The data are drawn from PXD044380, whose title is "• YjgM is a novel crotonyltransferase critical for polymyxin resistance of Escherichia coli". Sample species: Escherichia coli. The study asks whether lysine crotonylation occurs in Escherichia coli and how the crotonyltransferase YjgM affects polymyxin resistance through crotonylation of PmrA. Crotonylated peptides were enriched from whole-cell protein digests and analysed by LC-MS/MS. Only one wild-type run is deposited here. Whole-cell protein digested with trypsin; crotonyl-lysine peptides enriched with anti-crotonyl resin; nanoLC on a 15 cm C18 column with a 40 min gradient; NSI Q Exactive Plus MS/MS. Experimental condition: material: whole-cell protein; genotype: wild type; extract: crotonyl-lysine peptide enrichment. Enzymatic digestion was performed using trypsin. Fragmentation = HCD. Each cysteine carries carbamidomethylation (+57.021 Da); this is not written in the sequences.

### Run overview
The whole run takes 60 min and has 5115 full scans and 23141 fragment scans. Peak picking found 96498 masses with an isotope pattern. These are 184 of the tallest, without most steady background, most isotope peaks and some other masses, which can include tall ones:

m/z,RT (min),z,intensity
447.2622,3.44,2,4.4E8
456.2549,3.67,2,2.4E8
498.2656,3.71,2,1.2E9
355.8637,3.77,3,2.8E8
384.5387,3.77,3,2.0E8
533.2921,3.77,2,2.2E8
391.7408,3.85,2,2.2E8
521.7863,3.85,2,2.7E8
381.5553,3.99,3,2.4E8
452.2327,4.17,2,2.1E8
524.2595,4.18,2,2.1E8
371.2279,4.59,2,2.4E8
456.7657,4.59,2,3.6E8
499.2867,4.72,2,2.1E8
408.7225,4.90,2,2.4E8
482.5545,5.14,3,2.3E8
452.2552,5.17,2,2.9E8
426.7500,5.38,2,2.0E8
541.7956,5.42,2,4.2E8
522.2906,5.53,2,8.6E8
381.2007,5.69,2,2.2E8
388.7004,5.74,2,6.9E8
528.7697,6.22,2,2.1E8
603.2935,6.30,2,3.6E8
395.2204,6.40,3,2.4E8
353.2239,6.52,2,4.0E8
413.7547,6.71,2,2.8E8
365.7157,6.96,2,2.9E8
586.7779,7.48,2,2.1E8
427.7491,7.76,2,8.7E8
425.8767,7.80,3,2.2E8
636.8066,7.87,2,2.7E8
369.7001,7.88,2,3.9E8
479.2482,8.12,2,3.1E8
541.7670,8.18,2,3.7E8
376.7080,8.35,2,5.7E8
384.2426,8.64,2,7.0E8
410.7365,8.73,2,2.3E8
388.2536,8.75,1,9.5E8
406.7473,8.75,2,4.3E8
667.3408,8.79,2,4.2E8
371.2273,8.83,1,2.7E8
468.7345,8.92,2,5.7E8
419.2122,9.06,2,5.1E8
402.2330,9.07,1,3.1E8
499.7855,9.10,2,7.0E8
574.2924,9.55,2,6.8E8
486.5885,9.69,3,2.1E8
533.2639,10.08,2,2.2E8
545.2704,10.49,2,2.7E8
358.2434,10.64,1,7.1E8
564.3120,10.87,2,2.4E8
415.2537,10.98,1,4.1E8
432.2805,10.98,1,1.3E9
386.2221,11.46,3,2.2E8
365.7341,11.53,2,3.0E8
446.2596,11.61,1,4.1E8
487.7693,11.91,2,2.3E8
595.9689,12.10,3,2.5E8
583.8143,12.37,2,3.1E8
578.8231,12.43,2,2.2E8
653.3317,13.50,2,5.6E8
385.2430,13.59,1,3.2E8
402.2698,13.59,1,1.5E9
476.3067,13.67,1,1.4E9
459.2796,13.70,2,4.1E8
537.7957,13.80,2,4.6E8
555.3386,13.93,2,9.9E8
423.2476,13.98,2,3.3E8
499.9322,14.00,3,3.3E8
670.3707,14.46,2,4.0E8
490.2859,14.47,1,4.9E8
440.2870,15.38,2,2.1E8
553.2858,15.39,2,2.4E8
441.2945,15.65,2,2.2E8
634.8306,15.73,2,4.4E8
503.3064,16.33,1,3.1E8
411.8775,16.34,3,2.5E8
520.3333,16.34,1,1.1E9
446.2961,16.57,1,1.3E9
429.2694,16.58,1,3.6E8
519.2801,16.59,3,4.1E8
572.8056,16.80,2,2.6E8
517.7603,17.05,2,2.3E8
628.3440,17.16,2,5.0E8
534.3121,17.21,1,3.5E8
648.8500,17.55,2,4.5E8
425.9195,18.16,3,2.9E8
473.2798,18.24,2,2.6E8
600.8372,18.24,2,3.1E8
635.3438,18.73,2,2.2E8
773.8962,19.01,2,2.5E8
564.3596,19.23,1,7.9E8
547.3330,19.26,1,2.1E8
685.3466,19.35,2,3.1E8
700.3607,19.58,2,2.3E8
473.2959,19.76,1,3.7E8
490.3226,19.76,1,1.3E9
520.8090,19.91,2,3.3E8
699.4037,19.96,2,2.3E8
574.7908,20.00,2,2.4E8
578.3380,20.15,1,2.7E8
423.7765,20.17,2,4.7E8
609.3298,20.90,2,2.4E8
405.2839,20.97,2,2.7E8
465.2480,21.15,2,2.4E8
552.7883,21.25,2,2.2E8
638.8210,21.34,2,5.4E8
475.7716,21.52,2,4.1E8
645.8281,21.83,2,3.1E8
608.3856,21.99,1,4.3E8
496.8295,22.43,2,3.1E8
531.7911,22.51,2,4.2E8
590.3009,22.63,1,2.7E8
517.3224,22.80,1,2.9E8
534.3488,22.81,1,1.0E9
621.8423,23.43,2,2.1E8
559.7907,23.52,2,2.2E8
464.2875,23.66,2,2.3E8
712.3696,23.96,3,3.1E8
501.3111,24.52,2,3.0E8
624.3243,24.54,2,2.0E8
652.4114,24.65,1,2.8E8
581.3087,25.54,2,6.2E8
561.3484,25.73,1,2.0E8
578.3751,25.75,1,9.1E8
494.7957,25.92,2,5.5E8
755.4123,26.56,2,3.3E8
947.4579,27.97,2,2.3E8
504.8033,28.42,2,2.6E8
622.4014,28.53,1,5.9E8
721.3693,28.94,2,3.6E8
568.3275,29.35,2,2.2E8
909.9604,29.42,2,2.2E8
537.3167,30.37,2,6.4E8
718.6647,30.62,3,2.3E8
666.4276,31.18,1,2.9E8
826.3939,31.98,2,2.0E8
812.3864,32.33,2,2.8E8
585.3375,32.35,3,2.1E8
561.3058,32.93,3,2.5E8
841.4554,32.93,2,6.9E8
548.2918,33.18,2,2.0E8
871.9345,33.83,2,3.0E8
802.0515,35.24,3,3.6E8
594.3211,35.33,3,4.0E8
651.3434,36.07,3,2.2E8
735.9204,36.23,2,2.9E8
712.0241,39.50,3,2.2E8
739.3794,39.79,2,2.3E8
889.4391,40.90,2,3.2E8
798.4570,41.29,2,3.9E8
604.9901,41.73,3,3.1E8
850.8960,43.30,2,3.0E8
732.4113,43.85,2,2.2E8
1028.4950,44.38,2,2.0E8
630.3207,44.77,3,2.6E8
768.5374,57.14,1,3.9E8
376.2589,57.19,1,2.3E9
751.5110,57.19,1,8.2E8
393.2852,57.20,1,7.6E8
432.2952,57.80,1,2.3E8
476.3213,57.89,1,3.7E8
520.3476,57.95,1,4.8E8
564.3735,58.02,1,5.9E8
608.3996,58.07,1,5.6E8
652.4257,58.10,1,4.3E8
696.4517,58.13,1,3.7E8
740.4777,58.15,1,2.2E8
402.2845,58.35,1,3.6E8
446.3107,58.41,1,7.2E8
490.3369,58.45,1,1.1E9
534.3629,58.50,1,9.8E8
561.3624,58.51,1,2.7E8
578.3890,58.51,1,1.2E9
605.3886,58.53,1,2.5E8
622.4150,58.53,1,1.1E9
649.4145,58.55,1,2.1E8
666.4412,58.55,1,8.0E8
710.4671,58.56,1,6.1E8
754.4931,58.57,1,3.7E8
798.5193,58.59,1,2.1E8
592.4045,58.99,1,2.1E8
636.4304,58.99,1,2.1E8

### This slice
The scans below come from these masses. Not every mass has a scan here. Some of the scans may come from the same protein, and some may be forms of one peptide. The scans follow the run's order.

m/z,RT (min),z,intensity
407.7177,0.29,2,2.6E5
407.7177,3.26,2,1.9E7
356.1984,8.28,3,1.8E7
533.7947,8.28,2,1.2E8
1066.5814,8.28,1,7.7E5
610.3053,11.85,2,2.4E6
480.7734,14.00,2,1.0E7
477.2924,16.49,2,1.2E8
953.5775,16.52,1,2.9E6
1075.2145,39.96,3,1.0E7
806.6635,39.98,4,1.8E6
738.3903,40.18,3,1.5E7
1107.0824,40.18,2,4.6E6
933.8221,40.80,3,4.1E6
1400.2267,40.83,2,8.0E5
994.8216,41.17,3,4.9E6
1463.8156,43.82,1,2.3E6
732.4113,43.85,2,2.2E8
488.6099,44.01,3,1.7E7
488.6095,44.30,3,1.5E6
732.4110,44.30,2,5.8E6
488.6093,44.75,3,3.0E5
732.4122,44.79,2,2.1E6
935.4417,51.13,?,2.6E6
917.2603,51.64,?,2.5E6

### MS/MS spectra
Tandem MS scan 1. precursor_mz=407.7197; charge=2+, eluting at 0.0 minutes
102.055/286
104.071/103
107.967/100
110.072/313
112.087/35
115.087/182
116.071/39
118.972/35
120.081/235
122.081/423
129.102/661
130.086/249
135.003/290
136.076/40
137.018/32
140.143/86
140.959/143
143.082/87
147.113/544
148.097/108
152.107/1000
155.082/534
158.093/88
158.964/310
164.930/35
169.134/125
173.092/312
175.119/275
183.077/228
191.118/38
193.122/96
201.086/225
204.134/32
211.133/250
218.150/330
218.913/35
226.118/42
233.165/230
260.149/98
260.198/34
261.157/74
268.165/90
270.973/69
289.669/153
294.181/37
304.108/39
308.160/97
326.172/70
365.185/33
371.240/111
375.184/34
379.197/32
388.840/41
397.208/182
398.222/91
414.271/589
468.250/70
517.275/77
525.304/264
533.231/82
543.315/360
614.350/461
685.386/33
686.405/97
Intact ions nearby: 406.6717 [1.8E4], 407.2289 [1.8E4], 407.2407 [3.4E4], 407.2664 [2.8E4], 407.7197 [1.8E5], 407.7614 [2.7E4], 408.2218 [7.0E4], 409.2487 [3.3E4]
Leading candidate: EAAEK[Crotonyl]AK
How sure: 98%
From: Chaperone protein DnaK (dnaK, P0A6Z0) (or a close relative)
Ions assigned: 129.102 -> y1-H2O, 414.271 -> y3, 147.113 -> y1, 614.350 -> y5, 543.315 -> y4, 218.150 -> y2, 173.092 -> a2, 102.055 -> a1, 525.304 -> y4-H2O, 130.086 -> y1-NH3, 183.077 -> b2-H2O, 201.086 -> b2, 397.208 -> int AEK[Crotonyl], 685.386 -> y6, 379.197 -> int AEK[Crotonyl]-H2O

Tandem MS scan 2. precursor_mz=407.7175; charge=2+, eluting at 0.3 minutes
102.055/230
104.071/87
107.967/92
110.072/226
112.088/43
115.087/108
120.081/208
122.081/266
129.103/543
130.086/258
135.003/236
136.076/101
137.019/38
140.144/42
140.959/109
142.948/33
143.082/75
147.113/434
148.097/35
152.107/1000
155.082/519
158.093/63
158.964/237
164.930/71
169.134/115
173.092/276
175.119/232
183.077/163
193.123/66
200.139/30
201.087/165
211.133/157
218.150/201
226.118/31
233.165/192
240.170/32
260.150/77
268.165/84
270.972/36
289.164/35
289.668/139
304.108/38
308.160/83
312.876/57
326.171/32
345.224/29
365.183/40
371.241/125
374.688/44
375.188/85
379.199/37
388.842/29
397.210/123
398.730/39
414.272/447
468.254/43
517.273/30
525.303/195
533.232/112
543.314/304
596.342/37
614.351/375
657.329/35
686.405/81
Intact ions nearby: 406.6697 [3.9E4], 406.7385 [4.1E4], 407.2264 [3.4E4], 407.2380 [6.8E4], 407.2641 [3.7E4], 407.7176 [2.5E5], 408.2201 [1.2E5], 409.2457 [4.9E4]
Same precursor as scan 1 and at about the same time. The peaks in common include that scan's b2, y1, y2, y3, y4 and y5.
Leading candidate: EAAEK[Crotonyl]AK
How sure: 90%
From: Chaperone protein DnaK (dnaK, P0A6Z0) (or a close relative)
Ions assigned: 129.103 -> y1-H2O, 414.272 -> y3, 147.113 -> y1, 614.351 -> y5, 543.314 -> y4, 173.092 -> a2, 130.086 -> y1-NH3, 102.055 -> a1, 218.150 -> y2, 525.303 -> y4-H2O, 201.087 -> b2, 183.077 -> b2-H2O, 397.210 -> int AEK[Crotonyl], 596.342 -> y5-H2O, 379.199 -> int AEK[Crotonyl]-H2O, 200.139 -> y2-H2O

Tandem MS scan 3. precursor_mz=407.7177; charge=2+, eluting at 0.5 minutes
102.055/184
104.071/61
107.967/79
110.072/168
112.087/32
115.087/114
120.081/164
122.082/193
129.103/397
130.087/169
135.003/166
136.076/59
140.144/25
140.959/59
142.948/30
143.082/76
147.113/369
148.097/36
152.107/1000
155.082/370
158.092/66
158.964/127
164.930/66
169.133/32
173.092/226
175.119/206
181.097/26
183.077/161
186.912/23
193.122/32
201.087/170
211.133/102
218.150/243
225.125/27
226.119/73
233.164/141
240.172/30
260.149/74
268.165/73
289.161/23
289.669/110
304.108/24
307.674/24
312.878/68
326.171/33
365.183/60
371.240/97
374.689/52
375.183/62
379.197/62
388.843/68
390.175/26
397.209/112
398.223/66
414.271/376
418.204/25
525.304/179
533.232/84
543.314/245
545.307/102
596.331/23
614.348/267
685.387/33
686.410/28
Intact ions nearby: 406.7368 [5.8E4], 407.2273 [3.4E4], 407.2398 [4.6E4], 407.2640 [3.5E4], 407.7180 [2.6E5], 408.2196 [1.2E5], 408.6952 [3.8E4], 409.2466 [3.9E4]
Same precursor as scan 2 and at about the same time. The peaks in common include that scan's b2, y1, y2, y3, y4 and y5.
Leading candidate: EAAEK[Crotonyl]AK
How sure: 95%
From: Chaperone protein DnaK (dnaK, P0A6Z0) (or a close relative)
Ions assigned: 129.103 -> y1-H2O, 414.271 -> y3, 147.113 -> y1, 614.348 -> y5, 543.314 -> y4, 218.150 -> y2, 173.092 -> a2, 102.055 -> a1, 525.304 -> y4-H2O, 201.087 -> b2, 130.087 -> y1-NH3, 183.077 -> b2-H2O, 397.209 -> int AEK[Crotonyl], 379.197 -> int AEK[Crotonyl]-H2O, 685.387 -> y6

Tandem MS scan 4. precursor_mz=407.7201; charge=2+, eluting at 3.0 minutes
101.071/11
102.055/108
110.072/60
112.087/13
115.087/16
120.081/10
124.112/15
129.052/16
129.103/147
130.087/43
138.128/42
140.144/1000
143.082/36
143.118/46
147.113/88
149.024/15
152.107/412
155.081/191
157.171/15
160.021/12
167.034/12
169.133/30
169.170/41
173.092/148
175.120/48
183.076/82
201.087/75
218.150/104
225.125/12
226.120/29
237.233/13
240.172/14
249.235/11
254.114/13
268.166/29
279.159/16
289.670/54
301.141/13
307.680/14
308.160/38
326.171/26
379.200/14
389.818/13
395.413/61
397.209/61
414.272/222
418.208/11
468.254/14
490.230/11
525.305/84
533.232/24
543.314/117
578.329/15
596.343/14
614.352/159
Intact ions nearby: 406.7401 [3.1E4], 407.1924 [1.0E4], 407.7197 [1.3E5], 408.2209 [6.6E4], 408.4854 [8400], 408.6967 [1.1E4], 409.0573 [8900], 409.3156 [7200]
Same precursor as scan 1, but 3 min later. Shared peaks include scan 1's b2, y1, y2, y3, y4 and y5.
Leading candidate: EAAEK[Crotonyl]AK
How sure: 90%
From: Chaperone protein DnaK (dnaK, P0A6Z0) (or a close relative)
Ions assigned: 414.272 -> y3, 614.352 -> y5, 173.092 -> a2, 129.103 -> y1-H2O, 543.314 -> y4, 102.055 -> a1, 218.150 -> y2, 147.113 -> y1, 525.305 -> y4-H2O, 183.076 -> b2-H2O, 201.087 -> b2, 397.209 -> int AEK[Crotonyl], 130.087 -> y1-NH3, 307.680 -> y5^2, 379.200 -> int AEK[Crotonyl]-H2O, 596.343 -> y5-H2O, 254.114 -> b3-H2O

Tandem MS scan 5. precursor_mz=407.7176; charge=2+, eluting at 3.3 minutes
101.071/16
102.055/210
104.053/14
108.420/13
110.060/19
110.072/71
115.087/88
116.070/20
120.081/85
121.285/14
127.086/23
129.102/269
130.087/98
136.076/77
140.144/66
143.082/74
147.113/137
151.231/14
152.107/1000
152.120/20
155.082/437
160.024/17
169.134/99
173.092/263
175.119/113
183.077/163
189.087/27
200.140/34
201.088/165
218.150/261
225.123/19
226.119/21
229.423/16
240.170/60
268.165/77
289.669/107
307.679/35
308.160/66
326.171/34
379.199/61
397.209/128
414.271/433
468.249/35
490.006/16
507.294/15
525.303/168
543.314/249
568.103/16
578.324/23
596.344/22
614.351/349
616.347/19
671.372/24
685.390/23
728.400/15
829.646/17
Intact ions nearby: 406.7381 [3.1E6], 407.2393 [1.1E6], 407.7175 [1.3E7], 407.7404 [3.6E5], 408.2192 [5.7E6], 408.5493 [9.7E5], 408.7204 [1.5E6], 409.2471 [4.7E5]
The same precursor as scan 3, but 3 min later. Shared peaks include scan 3's b2, y1, y2, y3, y4, y5 and y6.
Leading candidate: EAAEK[Crotonyl]AK
How sure: 95%
From: Chaperone protein DnaK (dnaK, P0A6Z0) (or a close relative)
Ions assigned: 414.271 -> y3, 614.351 -> y5, 129.102 -> y1-H2O, 173.092 -> a2, 218.150 -> y2, 543.314 -> y4, 102.055 -> a1, 525.303 -> y4-H2O, 201.088 -> b2, 183.077 -> b2-H2O, 147.113 -> y1, 397.209 -> int AEK[Crotonyl], 130.087 -> y1-NH3, 115.087 -> int AA-CO, 268.165 -> int K[Crotonyl]A, 143.082 -> int AA, 308.160 -> int EK[Crotonyl]-H2O, 379.199 -> int AEK[Crotonyl]-H2O, 240.170 -> int K[Crotonyl]A-CO, 468.249 -> int AAEK[Crotonyl], 307.679 -> y5^2, 326.171 -> int EK[Crotonyl], 200.140 -> y2-H2O, 685.390 -> y6, 596.344 -> y5-H2O

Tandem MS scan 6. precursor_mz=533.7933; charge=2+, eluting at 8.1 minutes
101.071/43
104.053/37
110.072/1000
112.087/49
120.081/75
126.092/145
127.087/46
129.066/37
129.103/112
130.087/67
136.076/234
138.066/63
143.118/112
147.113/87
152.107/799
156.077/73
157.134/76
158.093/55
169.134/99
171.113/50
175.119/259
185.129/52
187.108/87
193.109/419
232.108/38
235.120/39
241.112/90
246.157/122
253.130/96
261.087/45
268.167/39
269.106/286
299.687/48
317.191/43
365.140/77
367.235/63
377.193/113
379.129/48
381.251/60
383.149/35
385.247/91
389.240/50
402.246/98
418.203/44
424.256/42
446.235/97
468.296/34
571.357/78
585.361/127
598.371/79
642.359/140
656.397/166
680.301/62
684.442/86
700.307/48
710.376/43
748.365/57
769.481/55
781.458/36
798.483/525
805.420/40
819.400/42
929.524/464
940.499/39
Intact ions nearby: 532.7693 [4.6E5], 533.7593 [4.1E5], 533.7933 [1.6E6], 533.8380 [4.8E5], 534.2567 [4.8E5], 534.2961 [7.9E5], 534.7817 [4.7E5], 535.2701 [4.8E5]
Leading candidate: HMNIK[Crotonyl]VTR
How sure: 99%
From: Chaperone protein DnaK (dnaK, P0A6Z0)
Ions assigned: 110.072 -> imm H, 798.483 -> y6, 929.524 -> y7, 269.106 -> b2, 175.119 -> y1, 241.112 -> a2, 684.442 -> y5, 571.357 -> y4, 365.140 -> b3-H2O, 158.093 -> y1-NH3, 112.087 -> imm R-NH3, 424.256 -> int NIK[Crotonyl], 104.053 -> imm M, 781.458 -> y6-NH3, 383.149 -> b3

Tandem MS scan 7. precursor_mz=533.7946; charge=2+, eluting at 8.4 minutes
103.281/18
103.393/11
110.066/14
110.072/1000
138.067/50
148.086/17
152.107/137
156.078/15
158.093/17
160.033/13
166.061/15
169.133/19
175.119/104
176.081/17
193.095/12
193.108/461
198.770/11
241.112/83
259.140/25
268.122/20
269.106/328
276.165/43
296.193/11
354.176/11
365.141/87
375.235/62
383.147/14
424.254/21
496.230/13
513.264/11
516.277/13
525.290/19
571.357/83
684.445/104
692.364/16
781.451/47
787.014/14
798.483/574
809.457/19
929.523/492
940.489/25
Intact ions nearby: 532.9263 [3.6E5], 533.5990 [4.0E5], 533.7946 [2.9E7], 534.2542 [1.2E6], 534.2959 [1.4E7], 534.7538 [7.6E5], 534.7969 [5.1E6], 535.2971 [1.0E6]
Same precursor as scan 6 and at about the same time. Shared peaks include that scan's b2, b3, y1, y4, y5, y6 and y7.
Leading candidate: HMNIK[Crotonyl]VTR
How sure: 99%
From: Chaperone protein DnaK (dnaK, P0A6Z0)
Ions assigned: 110.072 -> imm H, 798.483 -> y6, 929.523 -> y7, 269.106 -> b2, 175.119 -> y1, 684.445 -> y5, 365.141 -> b3-H2O, 571.357 -> y4, 241.112 -> a2, 375.235 -> y3, 781.451 -> y6-NH3, 276.165 -> y2, 259.140 -> y2-NH3, 424.254 -> int NIK[Crotonyl], 158.093 -> y1-NH3, 383.147 -> b3, 496.230 -> b4

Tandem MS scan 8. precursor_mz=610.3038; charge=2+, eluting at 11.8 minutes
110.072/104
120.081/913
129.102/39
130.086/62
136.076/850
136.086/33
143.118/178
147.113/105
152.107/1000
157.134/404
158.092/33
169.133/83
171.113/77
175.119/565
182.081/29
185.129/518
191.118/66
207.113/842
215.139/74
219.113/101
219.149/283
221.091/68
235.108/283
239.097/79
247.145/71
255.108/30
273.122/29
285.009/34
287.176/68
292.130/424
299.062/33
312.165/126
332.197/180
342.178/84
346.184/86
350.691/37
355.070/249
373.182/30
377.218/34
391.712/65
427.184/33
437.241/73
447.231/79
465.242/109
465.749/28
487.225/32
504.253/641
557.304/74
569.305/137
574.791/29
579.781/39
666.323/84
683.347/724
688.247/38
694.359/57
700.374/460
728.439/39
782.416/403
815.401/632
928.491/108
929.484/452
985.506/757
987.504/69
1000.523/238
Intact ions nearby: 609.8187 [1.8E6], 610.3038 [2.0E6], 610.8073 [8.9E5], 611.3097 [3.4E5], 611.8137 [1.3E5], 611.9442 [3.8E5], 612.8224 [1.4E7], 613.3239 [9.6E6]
Leading candidate: AYGLDK[Crotonyl]GTGNR
How sure: 90%
From: Chaperone protein DnaK (dnaK, P0A6Z0)
Ions assigned: 136.076 -> imm Y, 207.113 -> a2, 985.506 -> y9, 683.347 -> y6-NH3, 504.253 -> y5, 815.401 -> y7, 175.119 -> y1, 700.374 -> y6, 292.130 -> b3, 235.108 -> b2, 143.118 -> int GL-CO, 928.491 -> y8, 346.184 -> y3, 342.178 -> y6-NH3^2, 447.231 -> y4, 171.113 -> int GL, 221.091 -> int YG, 350.691 -> y6^2, 158.092 -> y1-NH3, 487.225 -> y5-NH3, 574.791 -> y10^2

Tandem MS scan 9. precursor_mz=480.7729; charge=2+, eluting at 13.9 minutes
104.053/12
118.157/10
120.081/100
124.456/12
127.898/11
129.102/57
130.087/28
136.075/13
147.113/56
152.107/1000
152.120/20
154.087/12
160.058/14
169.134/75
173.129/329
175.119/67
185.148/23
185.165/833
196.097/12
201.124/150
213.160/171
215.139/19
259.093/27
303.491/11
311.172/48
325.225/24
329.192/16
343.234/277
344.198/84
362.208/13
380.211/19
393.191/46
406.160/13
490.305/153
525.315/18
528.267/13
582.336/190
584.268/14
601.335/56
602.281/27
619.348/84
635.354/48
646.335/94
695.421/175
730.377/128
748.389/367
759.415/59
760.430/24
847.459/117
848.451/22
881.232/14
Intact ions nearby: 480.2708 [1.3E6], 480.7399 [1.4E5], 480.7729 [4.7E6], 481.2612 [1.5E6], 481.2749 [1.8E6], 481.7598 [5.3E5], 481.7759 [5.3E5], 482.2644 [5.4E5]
Leading candidate: LVEEFK[Crotonyl]K
How sure: 90%
From: Chaperone protein DnaK (dnaK, P0A6Z0)
Ions assigned: 185.165 -> a2, 748.389 -> y5, 343.234 -> y2, 213.160 -> b2, 490.305 -> y3, 730.377 -> y5-H2O, 847.459 -> y6, 120.081 -> imm F, 619.348 -> y4, 344.198 -> int FK[Crotonyl], 129.102 -> y1-H2O, 147.113 -> y1, 601.335 -> y4-H2O, 130.087 -> y1-NH3, 259.093 -> int EE, 602.281 -> int EEFK[Crotonyl], 325.225 -> y2-H2O, 406.160 -> int EEF

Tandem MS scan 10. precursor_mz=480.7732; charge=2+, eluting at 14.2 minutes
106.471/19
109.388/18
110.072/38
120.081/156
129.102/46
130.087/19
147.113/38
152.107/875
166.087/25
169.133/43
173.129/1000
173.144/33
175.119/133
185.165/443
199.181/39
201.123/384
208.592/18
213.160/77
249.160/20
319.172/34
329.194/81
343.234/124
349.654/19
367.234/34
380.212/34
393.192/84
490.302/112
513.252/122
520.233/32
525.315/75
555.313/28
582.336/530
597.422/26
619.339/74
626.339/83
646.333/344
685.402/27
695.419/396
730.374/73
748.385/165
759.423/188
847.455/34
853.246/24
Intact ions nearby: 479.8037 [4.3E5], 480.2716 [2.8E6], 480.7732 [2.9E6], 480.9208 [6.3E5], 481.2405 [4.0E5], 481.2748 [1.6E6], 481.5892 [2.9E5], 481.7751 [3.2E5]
The same precursor as scan 9 and at about the same time. Shared peaks include that scan's b2, y1, y2, y3, y4, y5 and y6.
Leading candidate: LVEEFK[Crotonyl]K
How sure: 75%
From: Chaperone protein DnaK (dnaK, P0A6Z0), if the peptide is right
Ions assigned: 185.165 -> a2, 748.385 -> y5, 120.081 -> imm F, 343.234 -> y2, 490.302 -> y3, 213.160 -> b2, 619.339 -> y4, 730.374 -> y5-H2O, 129.102 -> y1-H2O, 147.113 -> y1, 847.455 -> y6, 130.087 -> y1-NH3

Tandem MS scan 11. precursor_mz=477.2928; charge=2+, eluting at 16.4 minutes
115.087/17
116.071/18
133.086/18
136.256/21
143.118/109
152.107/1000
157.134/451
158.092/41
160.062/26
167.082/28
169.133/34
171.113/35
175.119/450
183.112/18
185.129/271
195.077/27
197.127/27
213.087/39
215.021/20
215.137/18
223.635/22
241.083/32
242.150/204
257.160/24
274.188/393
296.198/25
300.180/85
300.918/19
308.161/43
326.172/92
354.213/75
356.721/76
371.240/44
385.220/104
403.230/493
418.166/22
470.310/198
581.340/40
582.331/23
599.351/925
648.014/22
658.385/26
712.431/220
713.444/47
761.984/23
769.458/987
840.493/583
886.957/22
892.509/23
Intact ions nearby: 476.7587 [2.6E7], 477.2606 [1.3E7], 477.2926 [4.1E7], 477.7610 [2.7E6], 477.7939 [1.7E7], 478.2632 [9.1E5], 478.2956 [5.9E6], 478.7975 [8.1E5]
Leading candidate: IAGLEVK[Crotonyl]R
How sure: 99%
From: Chaperone protein DnaK (dnaK, P0A6Z0)
Ions assigned: 769.458 -> y6, 599.351 -> y4, 840.493 -> y7, 157.134 -> a2, 175.119 -> y1, 185.129 -> b2, 712.431 -> y5, 242.150 -> b3, 470.310 -> y3, 143.118 -> int GL-CO, 300.180 -> y4^2, 356.721 -> y5^2, 354.213 -> y2-NH3, 371.240 -> y2, 158.092 -> y1-NH3, 581.340 -> y4-H2O, 171.113 -> int GL, 296.198 -> int VK[Crotonyl], 582.331 -> y4-NH3

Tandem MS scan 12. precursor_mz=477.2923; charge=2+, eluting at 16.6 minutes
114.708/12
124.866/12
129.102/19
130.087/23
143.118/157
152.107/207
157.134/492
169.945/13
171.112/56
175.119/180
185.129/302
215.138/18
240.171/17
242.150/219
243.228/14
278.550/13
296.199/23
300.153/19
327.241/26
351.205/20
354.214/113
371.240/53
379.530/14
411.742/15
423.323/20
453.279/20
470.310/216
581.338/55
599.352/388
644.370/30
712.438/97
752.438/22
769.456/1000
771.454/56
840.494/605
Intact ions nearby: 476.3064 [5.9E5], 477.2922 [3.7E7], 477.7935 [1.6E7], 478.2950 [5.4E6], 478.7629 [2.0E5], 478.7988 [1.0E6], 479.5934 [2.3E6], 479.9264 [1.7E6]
The same precursor as scan 11 and at about the same time. The peaks in common include scan 11's b3, y1, y2, y3, y4, y5, y6 and y7.
Leading candidate: IAGLEVK[Crotonyl]R
How sure: 99%
From: Chaperone protein DnaK (dnaK, P0A6Z0)
Ions assigned: 769.456 -> y6, 840.494 -> y7, 157.134 -> a2, 599.352 -> y4, 185.129 -> b2, 242.150 -> b3, 470.310 -> y3, 175.119 -> y1, 143.118 -> int GL-CO, 354.214 -> y2-NH3, 712.438 -> y5, 171.112 -> int GL, 581.338 -> y4-H2O, 371.240 -> y2, 296.199 -> int VK[Crotonyl], 752.438 -> y6-NH3, 453.279 -> y3-NH3, 300.153 -> int GLE, 411.742 -> y7-H2O^2

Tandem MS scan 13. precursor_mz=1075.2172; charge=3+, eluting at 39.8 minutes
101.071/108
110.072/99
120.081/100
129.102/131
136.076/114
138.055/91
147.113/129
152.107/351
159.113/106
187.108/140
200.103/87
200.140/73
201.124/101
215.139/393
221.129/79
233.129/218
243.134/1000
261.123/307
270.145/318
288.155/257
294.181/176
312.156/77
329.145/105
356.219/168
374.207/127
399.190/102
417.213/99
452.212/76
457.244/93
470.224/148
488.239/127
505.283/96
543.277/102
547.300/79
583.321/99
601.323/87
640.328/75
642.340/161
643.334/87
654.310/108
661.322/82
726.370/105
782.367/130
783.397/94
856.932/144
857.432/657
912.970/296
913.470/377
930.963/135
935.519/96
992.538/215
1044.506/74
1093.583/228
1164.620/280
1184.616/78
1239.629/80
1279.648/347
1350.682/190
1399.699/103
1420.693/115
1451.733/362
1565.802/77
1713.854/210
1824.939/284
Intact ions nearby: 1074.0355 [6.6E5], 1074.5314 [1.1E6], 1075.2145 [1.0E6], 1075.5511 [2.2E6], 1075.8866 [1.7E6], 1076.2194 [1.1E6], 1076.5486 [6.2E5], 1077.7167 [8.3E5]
Leading candidate: IELSSAQQTDVNLPYITADATGPK[Crotonyl]HMNIK
How sure: 99%
From: Chaperone protein DnaK (dnaK, P0A6Z0)
Ions assigned: 243.134 -> b2, 857.432 -> b8, 215.139 -> a2, 913.470 -> y16^2 M+1, 1451.733 -> y13, 1279.648 -> y11, 270.145 -> int LSS-H2O, 261.123 -> int PY, 912.970 -> y16^2, 1824.939 -> y16, 1164.620 -> y10, 288.155 -> int LSS, 1093.583 -> y9, 233.129 -> int PY-CO, 992.538 -> y8, 1350.682 -> y12, 294.181 -> int PK[Crotonyl], 356.219 -> b3, 642.340 -> y5, 129.102 -> y1-H2O, 147.113 -> y1, 374.207 -> int LPY, 136.076 -> imm Y, 101.071 -> imm Q, 726.370 -> y13^2, 329.145 -> int DVN, 1399.699 -> b13, 201.124 -> int LS, 110.072 -> imm H, 935.519 -> y7, 505.283 -> y4, 200.103 -> int AQ, 601.323 -> b6, 661.322 -> int PYITAD, 1239.629 -> y22-NH3^2, 547.300 -> y9^2, 640.328 -> y11^2

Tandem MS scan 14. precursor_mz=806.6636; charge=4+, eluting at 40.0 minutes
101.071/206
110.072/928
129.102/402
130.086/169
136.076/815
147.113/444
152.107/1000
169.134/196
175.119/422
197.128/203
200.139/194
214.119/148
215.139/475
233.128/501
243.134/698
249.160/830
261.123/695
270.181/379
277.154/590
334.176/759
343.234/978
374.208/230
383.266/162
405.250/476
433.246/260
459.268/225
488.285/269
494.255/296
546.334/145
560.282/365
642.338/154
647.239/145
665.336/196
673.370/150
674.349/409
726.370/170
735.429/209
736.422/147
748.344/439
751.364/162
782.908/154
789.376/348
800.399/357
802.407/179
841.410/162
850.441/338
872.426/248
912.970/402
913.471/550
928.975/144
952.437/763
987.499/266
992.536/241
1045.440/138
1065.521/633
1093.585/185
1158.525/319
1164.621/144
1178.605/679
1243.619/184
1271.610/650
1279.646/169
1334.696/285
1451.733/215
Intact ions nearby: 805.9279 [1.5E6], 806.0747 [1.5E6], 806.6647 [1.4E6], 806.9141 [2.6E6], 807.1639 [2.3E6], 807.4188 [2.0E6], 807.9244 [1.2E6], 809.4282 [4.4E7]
The same neutral mass as scan 13, at another charge and at about the same time. Shared peaks include scan 13's y5, y8, y9, y10, y11, y13, y13^2 and y16^2.
Leading candidate: IELSSAQQTDVNLPYITADATGPK[Crotonyl]HMNIK
How sure: 90%
From: Chaperone protein DnaK (dnaK, P0A6Z0)
Ions assigned: 110.072 -> imm H, 136.076 -> imm Y, 243.134 -> b2, 913.471 -> y16^2 M+1, 215.139 -> a2, 147.113 -> y1, 129.102 -> y1-H2O, 912.970 -> y16^2, 992.536 -> y8, 374.208 -> int LPY, 1451.733 -> y13, 101.071 -> imm Q, 1093.585 -> y9, 802.407 -> parent-NH3^4, 726.370 -> y13^2, 1279.646 -> y11, 130.086 -> y1-NH3, 642.338 -> y5, 782.908 -> y14^2, 1164.621 -> y10

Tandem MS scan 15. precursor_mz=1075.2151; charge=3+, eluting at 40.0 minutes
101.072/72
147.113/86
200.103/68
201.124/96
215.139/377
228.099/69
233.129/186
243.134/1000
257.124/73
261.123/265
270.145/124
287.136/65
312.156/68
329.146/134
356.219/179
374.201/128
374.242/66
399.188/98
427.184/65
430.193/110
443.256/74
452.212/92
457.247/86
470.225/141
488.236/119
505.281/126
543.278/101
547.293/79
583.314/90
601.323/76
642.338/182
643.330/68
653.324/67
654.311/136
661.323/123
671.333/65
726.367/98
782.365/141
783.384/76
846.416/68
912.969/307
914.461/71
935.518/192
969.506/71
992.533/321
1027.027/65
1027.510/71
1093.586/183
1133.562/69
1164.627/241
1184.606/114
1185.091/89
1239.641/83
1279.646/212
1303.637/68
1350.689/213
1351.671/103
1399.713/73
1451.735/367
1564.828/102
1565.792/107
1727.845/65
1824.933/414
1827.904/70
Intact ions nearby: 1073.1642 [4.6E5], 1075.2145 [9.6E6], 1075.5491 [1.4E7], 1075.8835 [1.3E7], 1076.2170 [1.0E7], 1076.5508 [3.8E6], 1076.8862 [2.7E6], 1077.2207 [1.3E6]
Same neutral mass as scan 14, at another charge and at about the same time. The peaks in common include that scan's y5, y8, y9, y10, y11, y13, y13^2 and y16^2.
Leading candidate: IELSSAQQTDVNLPYITADATGPK[Crotonyl]HMNIK
How sure: 99%
From: Chaperone protein DnaK (dnaK, P0A6Z0)
Ions assigned: 243.134 -> b2, 1824.933 -> y16, 215.139 -> a2, 1451.735 -> y13, 992.533 -> y8, 912.969 -> y16^2, 261.123 -> int PY, 1164.627 -> y10, 1350.689 -> y12, 1279.646 -> y11, 935.518 -> y7, 233.129 -> int PY-CO, 1093.586 -> y9, 642.338 -> y5, 356.219 -> b3, 329.146 -> int DVN, 505.281 -> y4, 661.323 -> int PYITAD, 430.193 -> int TDVN, 1351.671 -> b25-NH3^2, 1564.828 -> y14, 726.367 -> y13^2, 201.124 -> int LS, 583.314 -> b6-H2O, 147.113 -> y1, 1239.641 -> y22-NH3^2, 547.293 -> y9^2, 601.323 -> b6, 443.256 -> b4, 1399.713 -> b13, 257.124 -> int QQ, 101.072 -> imm Q, 969.506 -> y17^2, 1133.562 -> y20^2, 200.103 -> int AQ, 1303.637 -> y23-NH3^2, 374.242 -> y3, 287.136 -> int SAQ

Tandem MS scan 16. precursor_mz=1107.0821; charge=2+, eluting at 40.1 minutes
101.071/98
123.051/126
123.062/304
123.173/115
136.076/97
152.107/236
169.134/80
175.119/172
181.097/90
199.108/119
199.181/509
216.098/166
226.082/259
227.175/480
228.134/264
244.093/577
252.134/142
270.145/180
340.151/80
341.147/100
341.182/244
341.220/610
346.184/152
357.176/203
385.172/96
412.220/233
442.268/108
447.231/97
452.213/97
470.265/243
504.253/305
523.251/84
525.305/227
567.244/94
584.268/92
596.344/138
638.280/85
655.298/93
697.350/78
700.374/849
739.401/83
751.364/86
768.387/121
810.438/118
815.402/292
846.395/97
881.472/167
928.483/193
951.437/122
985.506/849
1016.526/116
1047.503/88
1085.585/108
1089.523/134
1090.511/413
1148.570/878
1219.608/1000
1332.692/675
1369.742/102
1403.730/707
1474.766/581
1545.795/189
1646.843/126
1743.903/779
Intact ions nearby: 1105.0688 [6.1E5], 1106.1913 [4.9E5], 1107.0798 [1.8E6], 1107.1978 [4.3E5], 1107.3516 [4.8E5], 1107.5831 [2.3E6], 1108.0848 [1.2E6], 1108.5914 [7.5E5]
Against scan 8, this peptide measures about 993.56 Da heavier. The peaks in common include that scan's y1, y3, y4, y5, y6, y7, y8 and y9.
Leading candidate: IINEPTAAALAYGLDK[Crotonyl]GTGNR
How sure: 99%
From: Chaperone protein DnaK (dnaK, P0A6Z0)
Ions assigned: 1219.608 -> y11, 1148.570 -> y10, 700.374 -> y6, 985.506 -> y9, 1743.903 -> y17, 1403.730 -> y13, 1332.692 -> y12, 341.220 -> b3, 1474.766 -> y14, 244.093 -> int NE, 199.181 -> a2, 227.175 -> b2, 504.253 -> y5, 815.402 -> y7, 228.134 -> int IN, 226.082 -> int NE-H2O, 341.182 -> int PTAA, 470.265 -> b4, 412.220 -> int K[Crotonyl]GTG, 525.305 -> int PTAAAL, 357.176 -> int INE, 928.483 -> y8, 1545.795 -> y15, 270.145 -> int PTA, 175.119 -> y1, 881.472 -> b9, 216.098 -> int GTG, 346.184 -> y3, 252.134 -> int PTA-H2O, 1646.843 -> y16, 199.108 -> int PT, 810.438 -> b8, 442.268 -> a4, 341.147 -> int NEP, 447.231 -> y4, 136.076 -> imm Y, 181.097 -> int PT-H2O, 739.401 -> b7

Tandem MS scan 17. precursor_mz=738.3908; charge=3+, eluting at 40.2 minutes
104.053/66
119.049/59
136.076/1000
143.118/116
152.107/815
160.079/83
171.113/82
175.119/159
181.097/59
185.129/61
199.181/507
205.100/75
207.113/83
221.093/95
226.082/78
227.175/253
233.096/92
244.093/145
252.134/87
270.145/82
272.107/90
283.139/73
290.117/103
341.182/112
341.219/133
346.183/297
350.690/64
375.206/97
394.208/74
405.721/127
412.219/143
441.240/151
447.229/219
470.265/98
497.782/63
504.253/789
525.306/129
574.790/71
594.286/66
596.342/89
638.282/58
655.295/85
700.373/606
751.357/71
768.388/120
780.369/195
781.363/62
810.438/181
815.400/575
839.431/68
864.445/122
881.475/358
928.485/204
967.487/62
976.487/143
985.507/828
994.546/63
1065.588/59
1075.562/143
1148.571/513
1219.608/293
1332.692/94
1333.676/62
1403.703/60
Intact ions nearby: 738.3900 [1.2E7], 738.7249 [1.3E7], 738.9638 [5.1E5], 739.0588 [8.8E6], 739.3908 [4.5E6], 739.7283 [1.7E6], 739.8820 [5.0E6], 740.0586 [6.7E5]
Same neutral mass as scan 16, at another charge and at about the same time. Recurring here: scan 16's y5, y6, y7, y8, y9, y10, y11 and y12.
Leading candidate: IINEPTAAALAYGLDK[Crotonyl]GTGNR
How sure: 99%
From: Chaperone protein DnaK (dnaK, P0A6Z0)
Ions assigned: 136.076 -> imm Y, 985.507 -> y9, 504.253 -> y5, 700.373 -> y6, 815.400 -> y7, 1148.571 -> y10, 199.181 -> a2, 881.475 -> b9, 346.183 -> y3, 1219.608 -> y11, 227.175 -> b2, 447.229 -> y4, 928.485 -> y8, 810.438 -> b8, 175.119 -> y1, 244.093 -> int NE, 412.219 -> int K[Crotonyl]GTG, 341.219 -> b3, 525.306 -> int PTAAAL, 864.445 -> b9-NH3, 143.118 -> int GL-CO, 341.182 -> int PTAA, 470.265 -> b4, 221.093 -> int YG, 1332.692 -> y12, 252.134 -> int PTA-H2O, 171.113 -> int GL, 270.145 -> int PTA, 226.082 -> int NE-H2O, 574.790 -> y10^2, 350.690 -> y6^2, 967.487 -> y9-H2O, 185.129 -> int AL, 1065.588 -> b11

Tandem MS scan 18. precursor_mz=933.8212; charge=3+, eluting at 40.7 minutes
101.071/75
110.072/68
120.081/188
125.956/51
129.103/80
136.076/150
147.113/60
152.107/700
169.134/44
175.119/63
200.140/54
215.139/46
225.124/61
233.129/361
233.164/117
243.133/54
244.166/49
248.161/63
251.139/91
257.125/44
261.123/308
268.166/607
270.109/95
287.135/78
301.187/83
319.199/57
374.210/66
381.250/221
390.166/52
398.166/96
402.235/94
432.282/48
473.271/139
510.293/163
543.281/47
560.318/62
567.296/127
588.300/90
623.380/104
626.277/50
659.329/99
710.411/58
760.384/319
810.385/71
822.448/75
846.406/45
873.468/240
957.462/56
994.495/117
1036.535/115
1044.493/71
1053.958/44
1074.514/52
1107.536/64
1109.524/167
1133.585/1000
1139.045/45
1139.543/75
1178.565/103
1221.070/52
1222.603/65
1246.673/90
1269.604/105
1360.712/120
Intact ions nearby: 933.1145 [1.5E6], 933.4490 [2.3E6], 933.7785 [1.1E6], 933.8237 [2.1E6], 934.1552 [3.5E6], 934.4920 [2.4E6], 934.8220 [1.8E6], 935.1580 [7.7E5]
Leading candidate: AK[Crotonyl]IELSSAQQTDVNLPYITADATGPK
How sure: 99%
From: Chaperone protein DnaK (dnaK, P0A6Z0)
Ions assigned: 1133.585 -> y11, 268.166 -> b2, 233.129 -> int PY-CO, 760.384 -> y8, 261.123 -> int PY, 873.468 -> y9, 381.250 -> b3, 510.293 -> b4, 136.076 -> imm Y, 473.271 -> y5, 567.296 -> y11^2, 1360.712 -> y13, 1036.535 -> y10, 623.380 -> b5, 402.235 -> y4, 251.139 -> b2-NH3, 1246.673 -> y12, 588.300 -> y6, 301.187 -> y3, 129.103 -> y1-H2O, 287.135 -> int SAQ, 101.071 -> imm Q, 374.210 -> int LPY, 225.124 -> int IE-H2O, 147.113 -> y1, 710.411 -> b6, 243.133 -> int IE, 244.166 -> y2, 215.139 -> int IT, 257.125 -> int QQ

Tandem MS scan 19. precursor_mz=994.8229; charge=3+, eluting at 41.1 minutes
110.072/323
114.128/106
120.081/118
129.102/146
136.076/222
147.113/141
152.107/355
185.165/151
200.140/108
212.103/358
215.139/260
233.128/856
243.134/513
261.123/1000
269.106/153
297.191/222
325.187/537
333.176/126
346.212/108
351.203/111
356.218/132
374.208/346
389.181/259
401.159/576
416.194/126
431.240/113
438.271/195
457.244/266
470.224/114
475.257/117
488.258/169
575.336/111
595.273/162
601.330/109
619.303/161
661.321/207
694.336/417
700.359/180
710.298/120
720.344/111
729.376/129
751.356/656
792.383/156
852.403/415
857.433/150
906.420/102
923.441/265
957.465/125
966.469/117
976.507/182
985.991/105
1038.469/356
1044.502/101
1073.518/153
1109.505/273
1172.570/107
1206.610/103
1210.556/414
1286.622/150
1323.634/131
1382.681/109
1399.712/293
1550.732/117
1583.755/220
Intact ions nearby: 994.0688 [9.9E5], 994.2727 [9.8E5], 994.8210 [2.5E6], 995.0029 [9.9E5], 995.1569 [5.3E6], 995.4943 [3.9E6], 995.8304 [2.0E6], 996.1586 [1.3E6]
Relative to scan 15, the neutral mass is about 241.18 Da lighter. Shared peaks include that scan's b2, b3 and b13. Shifted by that mass: that scan's y5 to 401.159 (y3 here), y7 to 694.336 (y5 here), y8 to 751.356 (y6 here), y9 to 852.403 (y7 here), y10 to 923.441 (y8 here).
Leading candidate: IELSSAQQTDVNLPYITADATGPK[Crotonyl]HMN
How sure: 90%
From: Chaperone protein DnaK (dnaK, P0A6Z0)
Ions assigned: 261.123 -> int PY, 233.128 -> int PY-CO, 751.356 -> y6, 401.159 -> y3, 325.187 -> int NLP, 243.134 -> b2, 694.336 -> y5, 852.403 -> y7, 1210.556 -> y11, 1038.469 -> y9, 374.208 -> int LPY, 110.072 -> imm H, 1399.712 -> b13, 1109.505 -> y10, 923.441 -> y8, 215.139 -> a2, 136.076 -> imm Y, 1583.755 -> y14, 661.321 -> int PYITAD, 488.258 -> int GPK[Crotonyl]H, 792.383 -> y14^2, 1073.518 -> b10, 269.106 -> int HM, 857.433 -> b8, 1286.622 -> b12, 356.218 -> b3, 1323.634 -> y12, 729.376 -> b7, 475.257 -> int PYIT, 431.240 -> int PK[Crotonyl]H, 351.203 -> int GPK[Crotonyl], 1382.681 -> b13-NH3, 1172.570 -> b11, 906.420 -> y8-NH3

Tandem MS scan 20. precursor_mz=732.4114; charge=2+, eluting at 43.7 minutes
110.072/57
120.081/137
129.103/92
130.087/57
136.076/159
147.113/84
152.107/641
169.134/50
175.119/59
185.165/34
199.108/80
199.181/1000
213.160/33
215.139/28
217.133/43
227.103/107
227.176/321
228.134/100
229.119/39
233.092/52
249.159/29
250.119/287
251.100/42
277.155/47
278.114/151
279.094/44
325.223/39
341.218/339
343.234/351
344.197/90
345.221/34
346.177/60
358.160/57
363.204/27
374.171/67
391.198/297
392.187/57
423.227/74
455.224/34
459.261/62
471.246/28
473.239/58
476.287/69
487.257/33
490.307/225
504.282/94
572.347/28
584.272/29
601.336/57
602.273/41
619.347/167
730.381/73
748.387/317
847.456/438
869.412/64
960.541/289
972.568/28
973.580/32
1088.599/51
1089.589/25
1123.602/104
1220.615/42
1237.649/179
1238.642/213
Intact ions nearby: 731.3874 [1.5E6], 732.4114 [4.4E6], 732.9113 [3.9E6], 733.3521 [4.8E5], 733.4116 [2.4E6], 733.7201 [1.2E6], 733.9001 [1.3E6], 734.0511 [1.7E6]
Against scan 9, this peptide measures about 503.28 Da heavier. The peaks in common include that scan's y1, y2, y3, y4, y5 and y6.
Leading candidate: LINYLVEEFK[Crotonyl]K
How sure: 99%
From: Chaperone protein DnaK (dnaK, P0A6Z0)
Ions assigned: 199.181 -> a2, 847.456 -> y6, 343.234 -> y2, 341.218 -> b3, 227.176 -> b2, 748.387 -> y5, 391.198 -> int INY, 960.541 -> y7, 250.119 -> int NY-CO, 490.307 -> y3, 1238.642 -> y9 M+1, 1237.649 -> y9, 619.347 -> y4, 136.076 -> imm Y, 278.114 -> int NY, 120.081 -> imm F, 1123.602 -> y8, 228.134 -> int IN, 504.282 -> b4, 129.103 -> y1-H2O, 344.197 -> int FK[Crotonyl], 147.113 -> y1, 730.381 -> y5-H2O, 476.287 -> a4, 473.239 -> int EFK[Crotonyl], 601.336 -> y4-H2O, 358.160 -> int VEE, 130.087 -> y1-NH3, 277.155 -> int YL, 1220.615 -> y9-NH3, 229.119 -> int VE, 325.223 -> y2-H2O, 185.165 -> int LV-CO, 487.257 -> b4-NH3, 213.160 -> int LV, 249.159 -> int YL-CO, 471.246 -> int LVEE

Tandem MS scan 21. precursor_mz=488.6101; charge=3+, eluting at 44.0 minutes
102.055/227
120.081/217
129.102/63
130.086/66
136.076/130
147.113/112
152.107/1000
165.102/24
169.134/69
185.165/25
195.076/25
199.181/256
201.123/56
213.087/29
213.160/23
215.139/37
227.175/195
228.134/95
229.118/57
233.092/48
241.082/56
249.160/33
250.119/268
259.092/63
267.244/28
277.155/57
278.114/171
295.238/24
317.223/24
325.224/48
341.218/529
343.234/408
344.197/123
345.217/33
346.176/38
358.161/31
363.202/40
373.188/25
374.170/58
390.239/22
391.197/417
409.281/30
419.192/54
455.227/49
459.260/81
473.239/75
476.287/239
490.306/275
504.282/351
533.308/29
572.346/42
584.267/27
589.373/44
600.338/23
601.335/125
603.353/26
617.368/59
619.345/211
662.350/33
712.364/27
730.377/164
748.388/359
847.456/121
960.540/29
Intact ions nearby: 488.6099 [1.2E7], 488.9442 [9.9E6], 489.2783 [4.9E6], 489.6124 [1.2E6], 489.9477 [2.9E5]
The same neutral mass as scan 20, in a different charge state and at about the same time. The peaks in common include that scan's b4, y1, y2, y3, y4, y5, y6 and y7.
Leading candidate: LINYLVEEFK[Crotonyl]K
How sure: 99%
From: Chaperone protein DnaK (dnaK, P0A6Z0)
Ions assigned: 341.218 -> b3, 391.197 -> int INY, 343.234 -> y2, 748.388 -> y5, 504.282 -> b4, 490.306 -> y3, 250.119 -> int NY-CO, 199.181 -> a2, 476.287 -> a4, 102.055 -> imm E, 120.081 -> imm F, 619.345 -> y4, 227.175 -> b2, 278.114 -> int NY, 730.377 -> y5-H2O, 136.076 -> imm Y, 601.335 -> y4-H2O, 344.197 -> int FK[Crotonyl], 847.456 -> y6, 147.113 -> y1, 228.134 -> int IN, 473.239 -> int EFK[Crotonyl], 130.086 -> y1-NH3, 129.102 -> y1-H2O, 259.092 -> int EE, 617.368 -> b5, 277.155 -> int YL, 229.118 -> int VE, 241.082 -> int EE-H2O, 201.123 -> int VE-CO, 455.227 -> int EFK[Crotonyl]-H2O, 325.224 -> y2-H2O, 589.373 -> a5, 249.160 -> int YL-CO, 358.161 -> int VEE, 960.540 -> y7, 185.165 -> int LV-CO, 600.338 -> b5-NH3, 213.160 -> int LV

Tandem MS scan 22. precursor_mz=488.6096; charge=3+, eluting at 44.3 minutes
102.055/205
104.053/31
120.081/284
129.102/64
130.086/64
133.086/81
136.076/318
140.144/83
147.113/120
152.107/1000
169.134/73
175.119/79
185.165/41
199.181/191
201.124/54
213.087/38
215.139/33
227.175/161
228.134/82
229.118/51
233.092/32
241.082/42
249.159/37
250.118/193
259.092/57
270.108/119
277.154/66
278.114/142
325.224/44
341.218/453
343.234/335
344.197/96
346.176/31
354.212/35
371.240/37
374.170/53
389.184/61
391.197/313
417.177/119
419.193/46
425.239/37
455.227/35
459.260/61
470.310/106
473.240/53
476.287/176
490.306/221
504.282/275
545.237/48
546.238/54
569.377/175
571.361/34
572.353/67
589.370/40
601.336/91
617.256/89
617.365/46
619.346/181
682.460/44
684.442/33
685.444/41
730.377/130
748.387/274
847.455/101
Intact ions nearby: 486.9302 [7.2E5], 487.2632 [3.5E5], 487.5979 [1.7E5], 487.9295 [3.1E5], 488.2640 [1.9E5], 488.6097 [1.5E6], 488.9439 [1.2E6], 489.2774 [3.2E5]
Same neutral mass as scan 20, in a different charge state. Shared peaks include that scan's b3, b4, y1, y2, y3, y4, y5 and y6.
Leading candidate: LINYLVEEFK[Crotonyl]K
How sure: 99%
From: Chaperone protein DnaK (dnaK, P0A6Z0)
Ions assigned: 341.218 -> b3, 343.234 -> y2, 136.076 -> imm Y, 391.197 -> int INY, 120.081 -> imm F, 504.282 -> b4, 748.387 -> y5, 490.306 -> y3, 102.055 -> imm E, 250.118 -> int NY-CO, 199.181 -> a2, 619.346 -> y4, 476.287 -> a4, 227.175 -> b2, 278.114 -> int NY, 730.377 -> y5-H2O, 147.113 -> y1, 847.455 -> y6, 344.197 -> int FK[Crotonyl], 601.336 -> y4-H2O, 228.134 -> int IN, 277.154 -> int YL, 130.086 -> y1-NH3, 129.102 -> y1-H2O, 259.092 -> int EE, 201.124 -> int VE-CO, 473.240 -> int EFK[Crotonyl], 229.118 -> int VE, 617.365 -> b5, 325.224 -> y2-H2O, 241.082 -> int EE-H2O, 589.370 -> a5, 249.159 -> int YL-CO, 455.227 -> int EFK[Crotonyl]-H2O

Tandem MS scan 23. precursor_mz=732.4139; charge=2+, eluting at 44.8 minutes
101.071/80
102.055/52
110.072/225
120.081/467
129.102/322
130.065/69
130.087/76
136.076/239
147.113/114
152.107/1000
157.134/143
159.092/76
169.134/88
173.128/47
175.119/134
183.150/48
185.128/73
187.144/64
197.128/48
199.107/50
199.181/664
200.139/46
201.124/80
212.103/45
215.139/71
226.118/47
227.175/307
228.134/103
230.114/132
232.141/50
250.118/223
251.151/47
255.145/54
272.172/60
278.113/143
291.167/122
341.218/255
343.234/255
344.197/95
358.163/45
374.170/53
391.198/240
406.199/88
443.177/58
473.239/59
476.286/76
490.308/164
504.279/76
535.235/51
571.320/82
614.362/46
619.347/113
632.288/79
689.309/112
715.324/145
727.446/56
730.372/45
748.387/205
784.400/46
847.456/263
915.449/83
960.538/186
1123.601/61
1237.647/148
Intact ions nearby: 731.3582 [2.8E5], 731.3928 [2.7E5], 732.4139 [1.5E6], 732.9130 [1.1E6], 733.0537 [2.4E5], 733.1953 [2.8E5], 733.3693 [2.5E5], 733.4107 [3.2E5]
Same neutral mass as scan 21, in a different charge state. Shared peaks include that scan's b4, y1, y2, y3, y4, y5, y6 and y7.
Leading candidate: LINYLVEEFK[Crotonyl]K
How sure: 99%
From: Chaperone protein DnaK (dnaK, P0A6Z0)
Ions assigned: 199.181 -> a2, 120.081 -> imm F, 129.102 -> y1-H2O, 227.175 -> b2, 847.456 -> y6, 343.234 -> y2, 341.218 -> b3, 391.198 -> int INY, 136.076 -> imm Y, 250.118 -> int NY-CO, 748.387 -> y5, 960.538 -> y7, 490.308 -> y3, 1237.647 -> y9, 278.113 -> int NY, 147.113 -> y1, 619.347 -> y4, 228.134 -> int IN, 344.197 -> int FK[Crotonyl], 476.286 -> a4, 130.087 -> y1-NH3, 504.279 -> b4, 1123.601 -> y8, 473.239 -> int EFK[Crotonyl], 102.055 -> imm E, 200.139 -> int IN-CO, 358.163 -> int VEE, 730.372 -> y5-H2O

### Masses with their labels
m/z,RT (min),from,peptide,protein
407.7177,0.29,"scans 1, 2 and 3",EAAEK[Crotonyl]AK,dnaK (or a close relative)
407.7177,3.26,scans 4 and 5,EAAEK[Crotonyl]AK,dnaK (or a close relative)
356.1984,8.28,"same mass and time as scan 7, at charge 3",HMNIK[Crotonyl]VTR,dnaK
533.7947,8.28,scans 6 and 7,HMNIK[Crotonyl]VTR,dnaK
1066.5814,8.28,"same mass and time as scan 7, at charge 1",HMNIK[Crotonyl]VTR,dnaK
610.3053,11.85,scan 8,AYGLDK[Crotonyl]GTGNR,dnaK
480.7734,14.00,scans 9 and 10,LVEEFK[Crotonyl]K,dnaK
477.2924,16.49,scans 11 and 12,IAGLEVK[Crotonyl]R,dnaK
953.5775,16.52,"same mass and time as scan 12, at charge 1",IAGLEVK[Crotonyl]R,dnaK
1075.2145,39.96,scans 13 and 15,IELSSAQQTDVNLPYITADATGPK[Crotonyl]HMNIK,dnaK
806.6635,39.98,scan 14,IELSSAQQTDVNLPYITADATGPK[Crotonyl]HMNIK,dnaK
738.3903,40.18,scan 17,IINEPTAAALAYGLDK[Crotonyl]GTGNR,dnaK
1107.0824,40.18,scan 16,IINEPTAAALAYGLDK[Crotonyl]GTGNR,dnaK
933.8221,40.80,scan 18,AK[Crotonyl]IELSSAQQTDVNLPYITADATGPK,dnaK
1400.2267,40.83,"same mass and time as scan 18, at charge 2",AK[Crotonyl]IELSSAQQTDVNLPYITADATGPK,dnaK
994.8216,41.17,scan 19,IELSSAQQTDVNLPYITADATGPK[Crotonyl]HMN,dnaK
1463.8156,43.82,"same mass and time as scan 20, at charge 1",LINYLVEEFK[Crotonyl]K,dnaK
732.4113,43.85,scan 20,LINYLVEEFK[Crotonyl]K,dnaK
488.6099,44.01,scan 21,LINYLVEEFK[Crotonyl]K,dnaK
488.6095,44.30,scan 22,LINYLVEEFK[Crotonyl]K,dnaK
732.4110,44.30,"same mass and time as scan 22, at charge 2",LINYLVEEFK[Crotonyl]K,dnaK
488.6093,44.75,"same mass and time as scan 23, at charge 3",LINYLVEEFK[Crotonyl]K,dnaK
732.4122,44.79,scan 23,LINYLVEEFK[Crotonyl]K,dnaK
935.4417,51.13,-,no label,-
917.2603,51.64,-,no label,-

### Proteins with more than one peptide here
- Scans 1, 2, 3, 4, 5, 6, 7, 8, 9, 11, 12, 13, 14, 15, 16, 17, 18, 19, 20, 21, 22 and 23: 10 peptides of Chaperone protein DnaK (dnaK, P0A6Z0). These scans cover residues 160-188, 236-246 and 264-302 of its 638 residues. 1 of the peptides could also come from a close relative. Scan 10 may belong here too.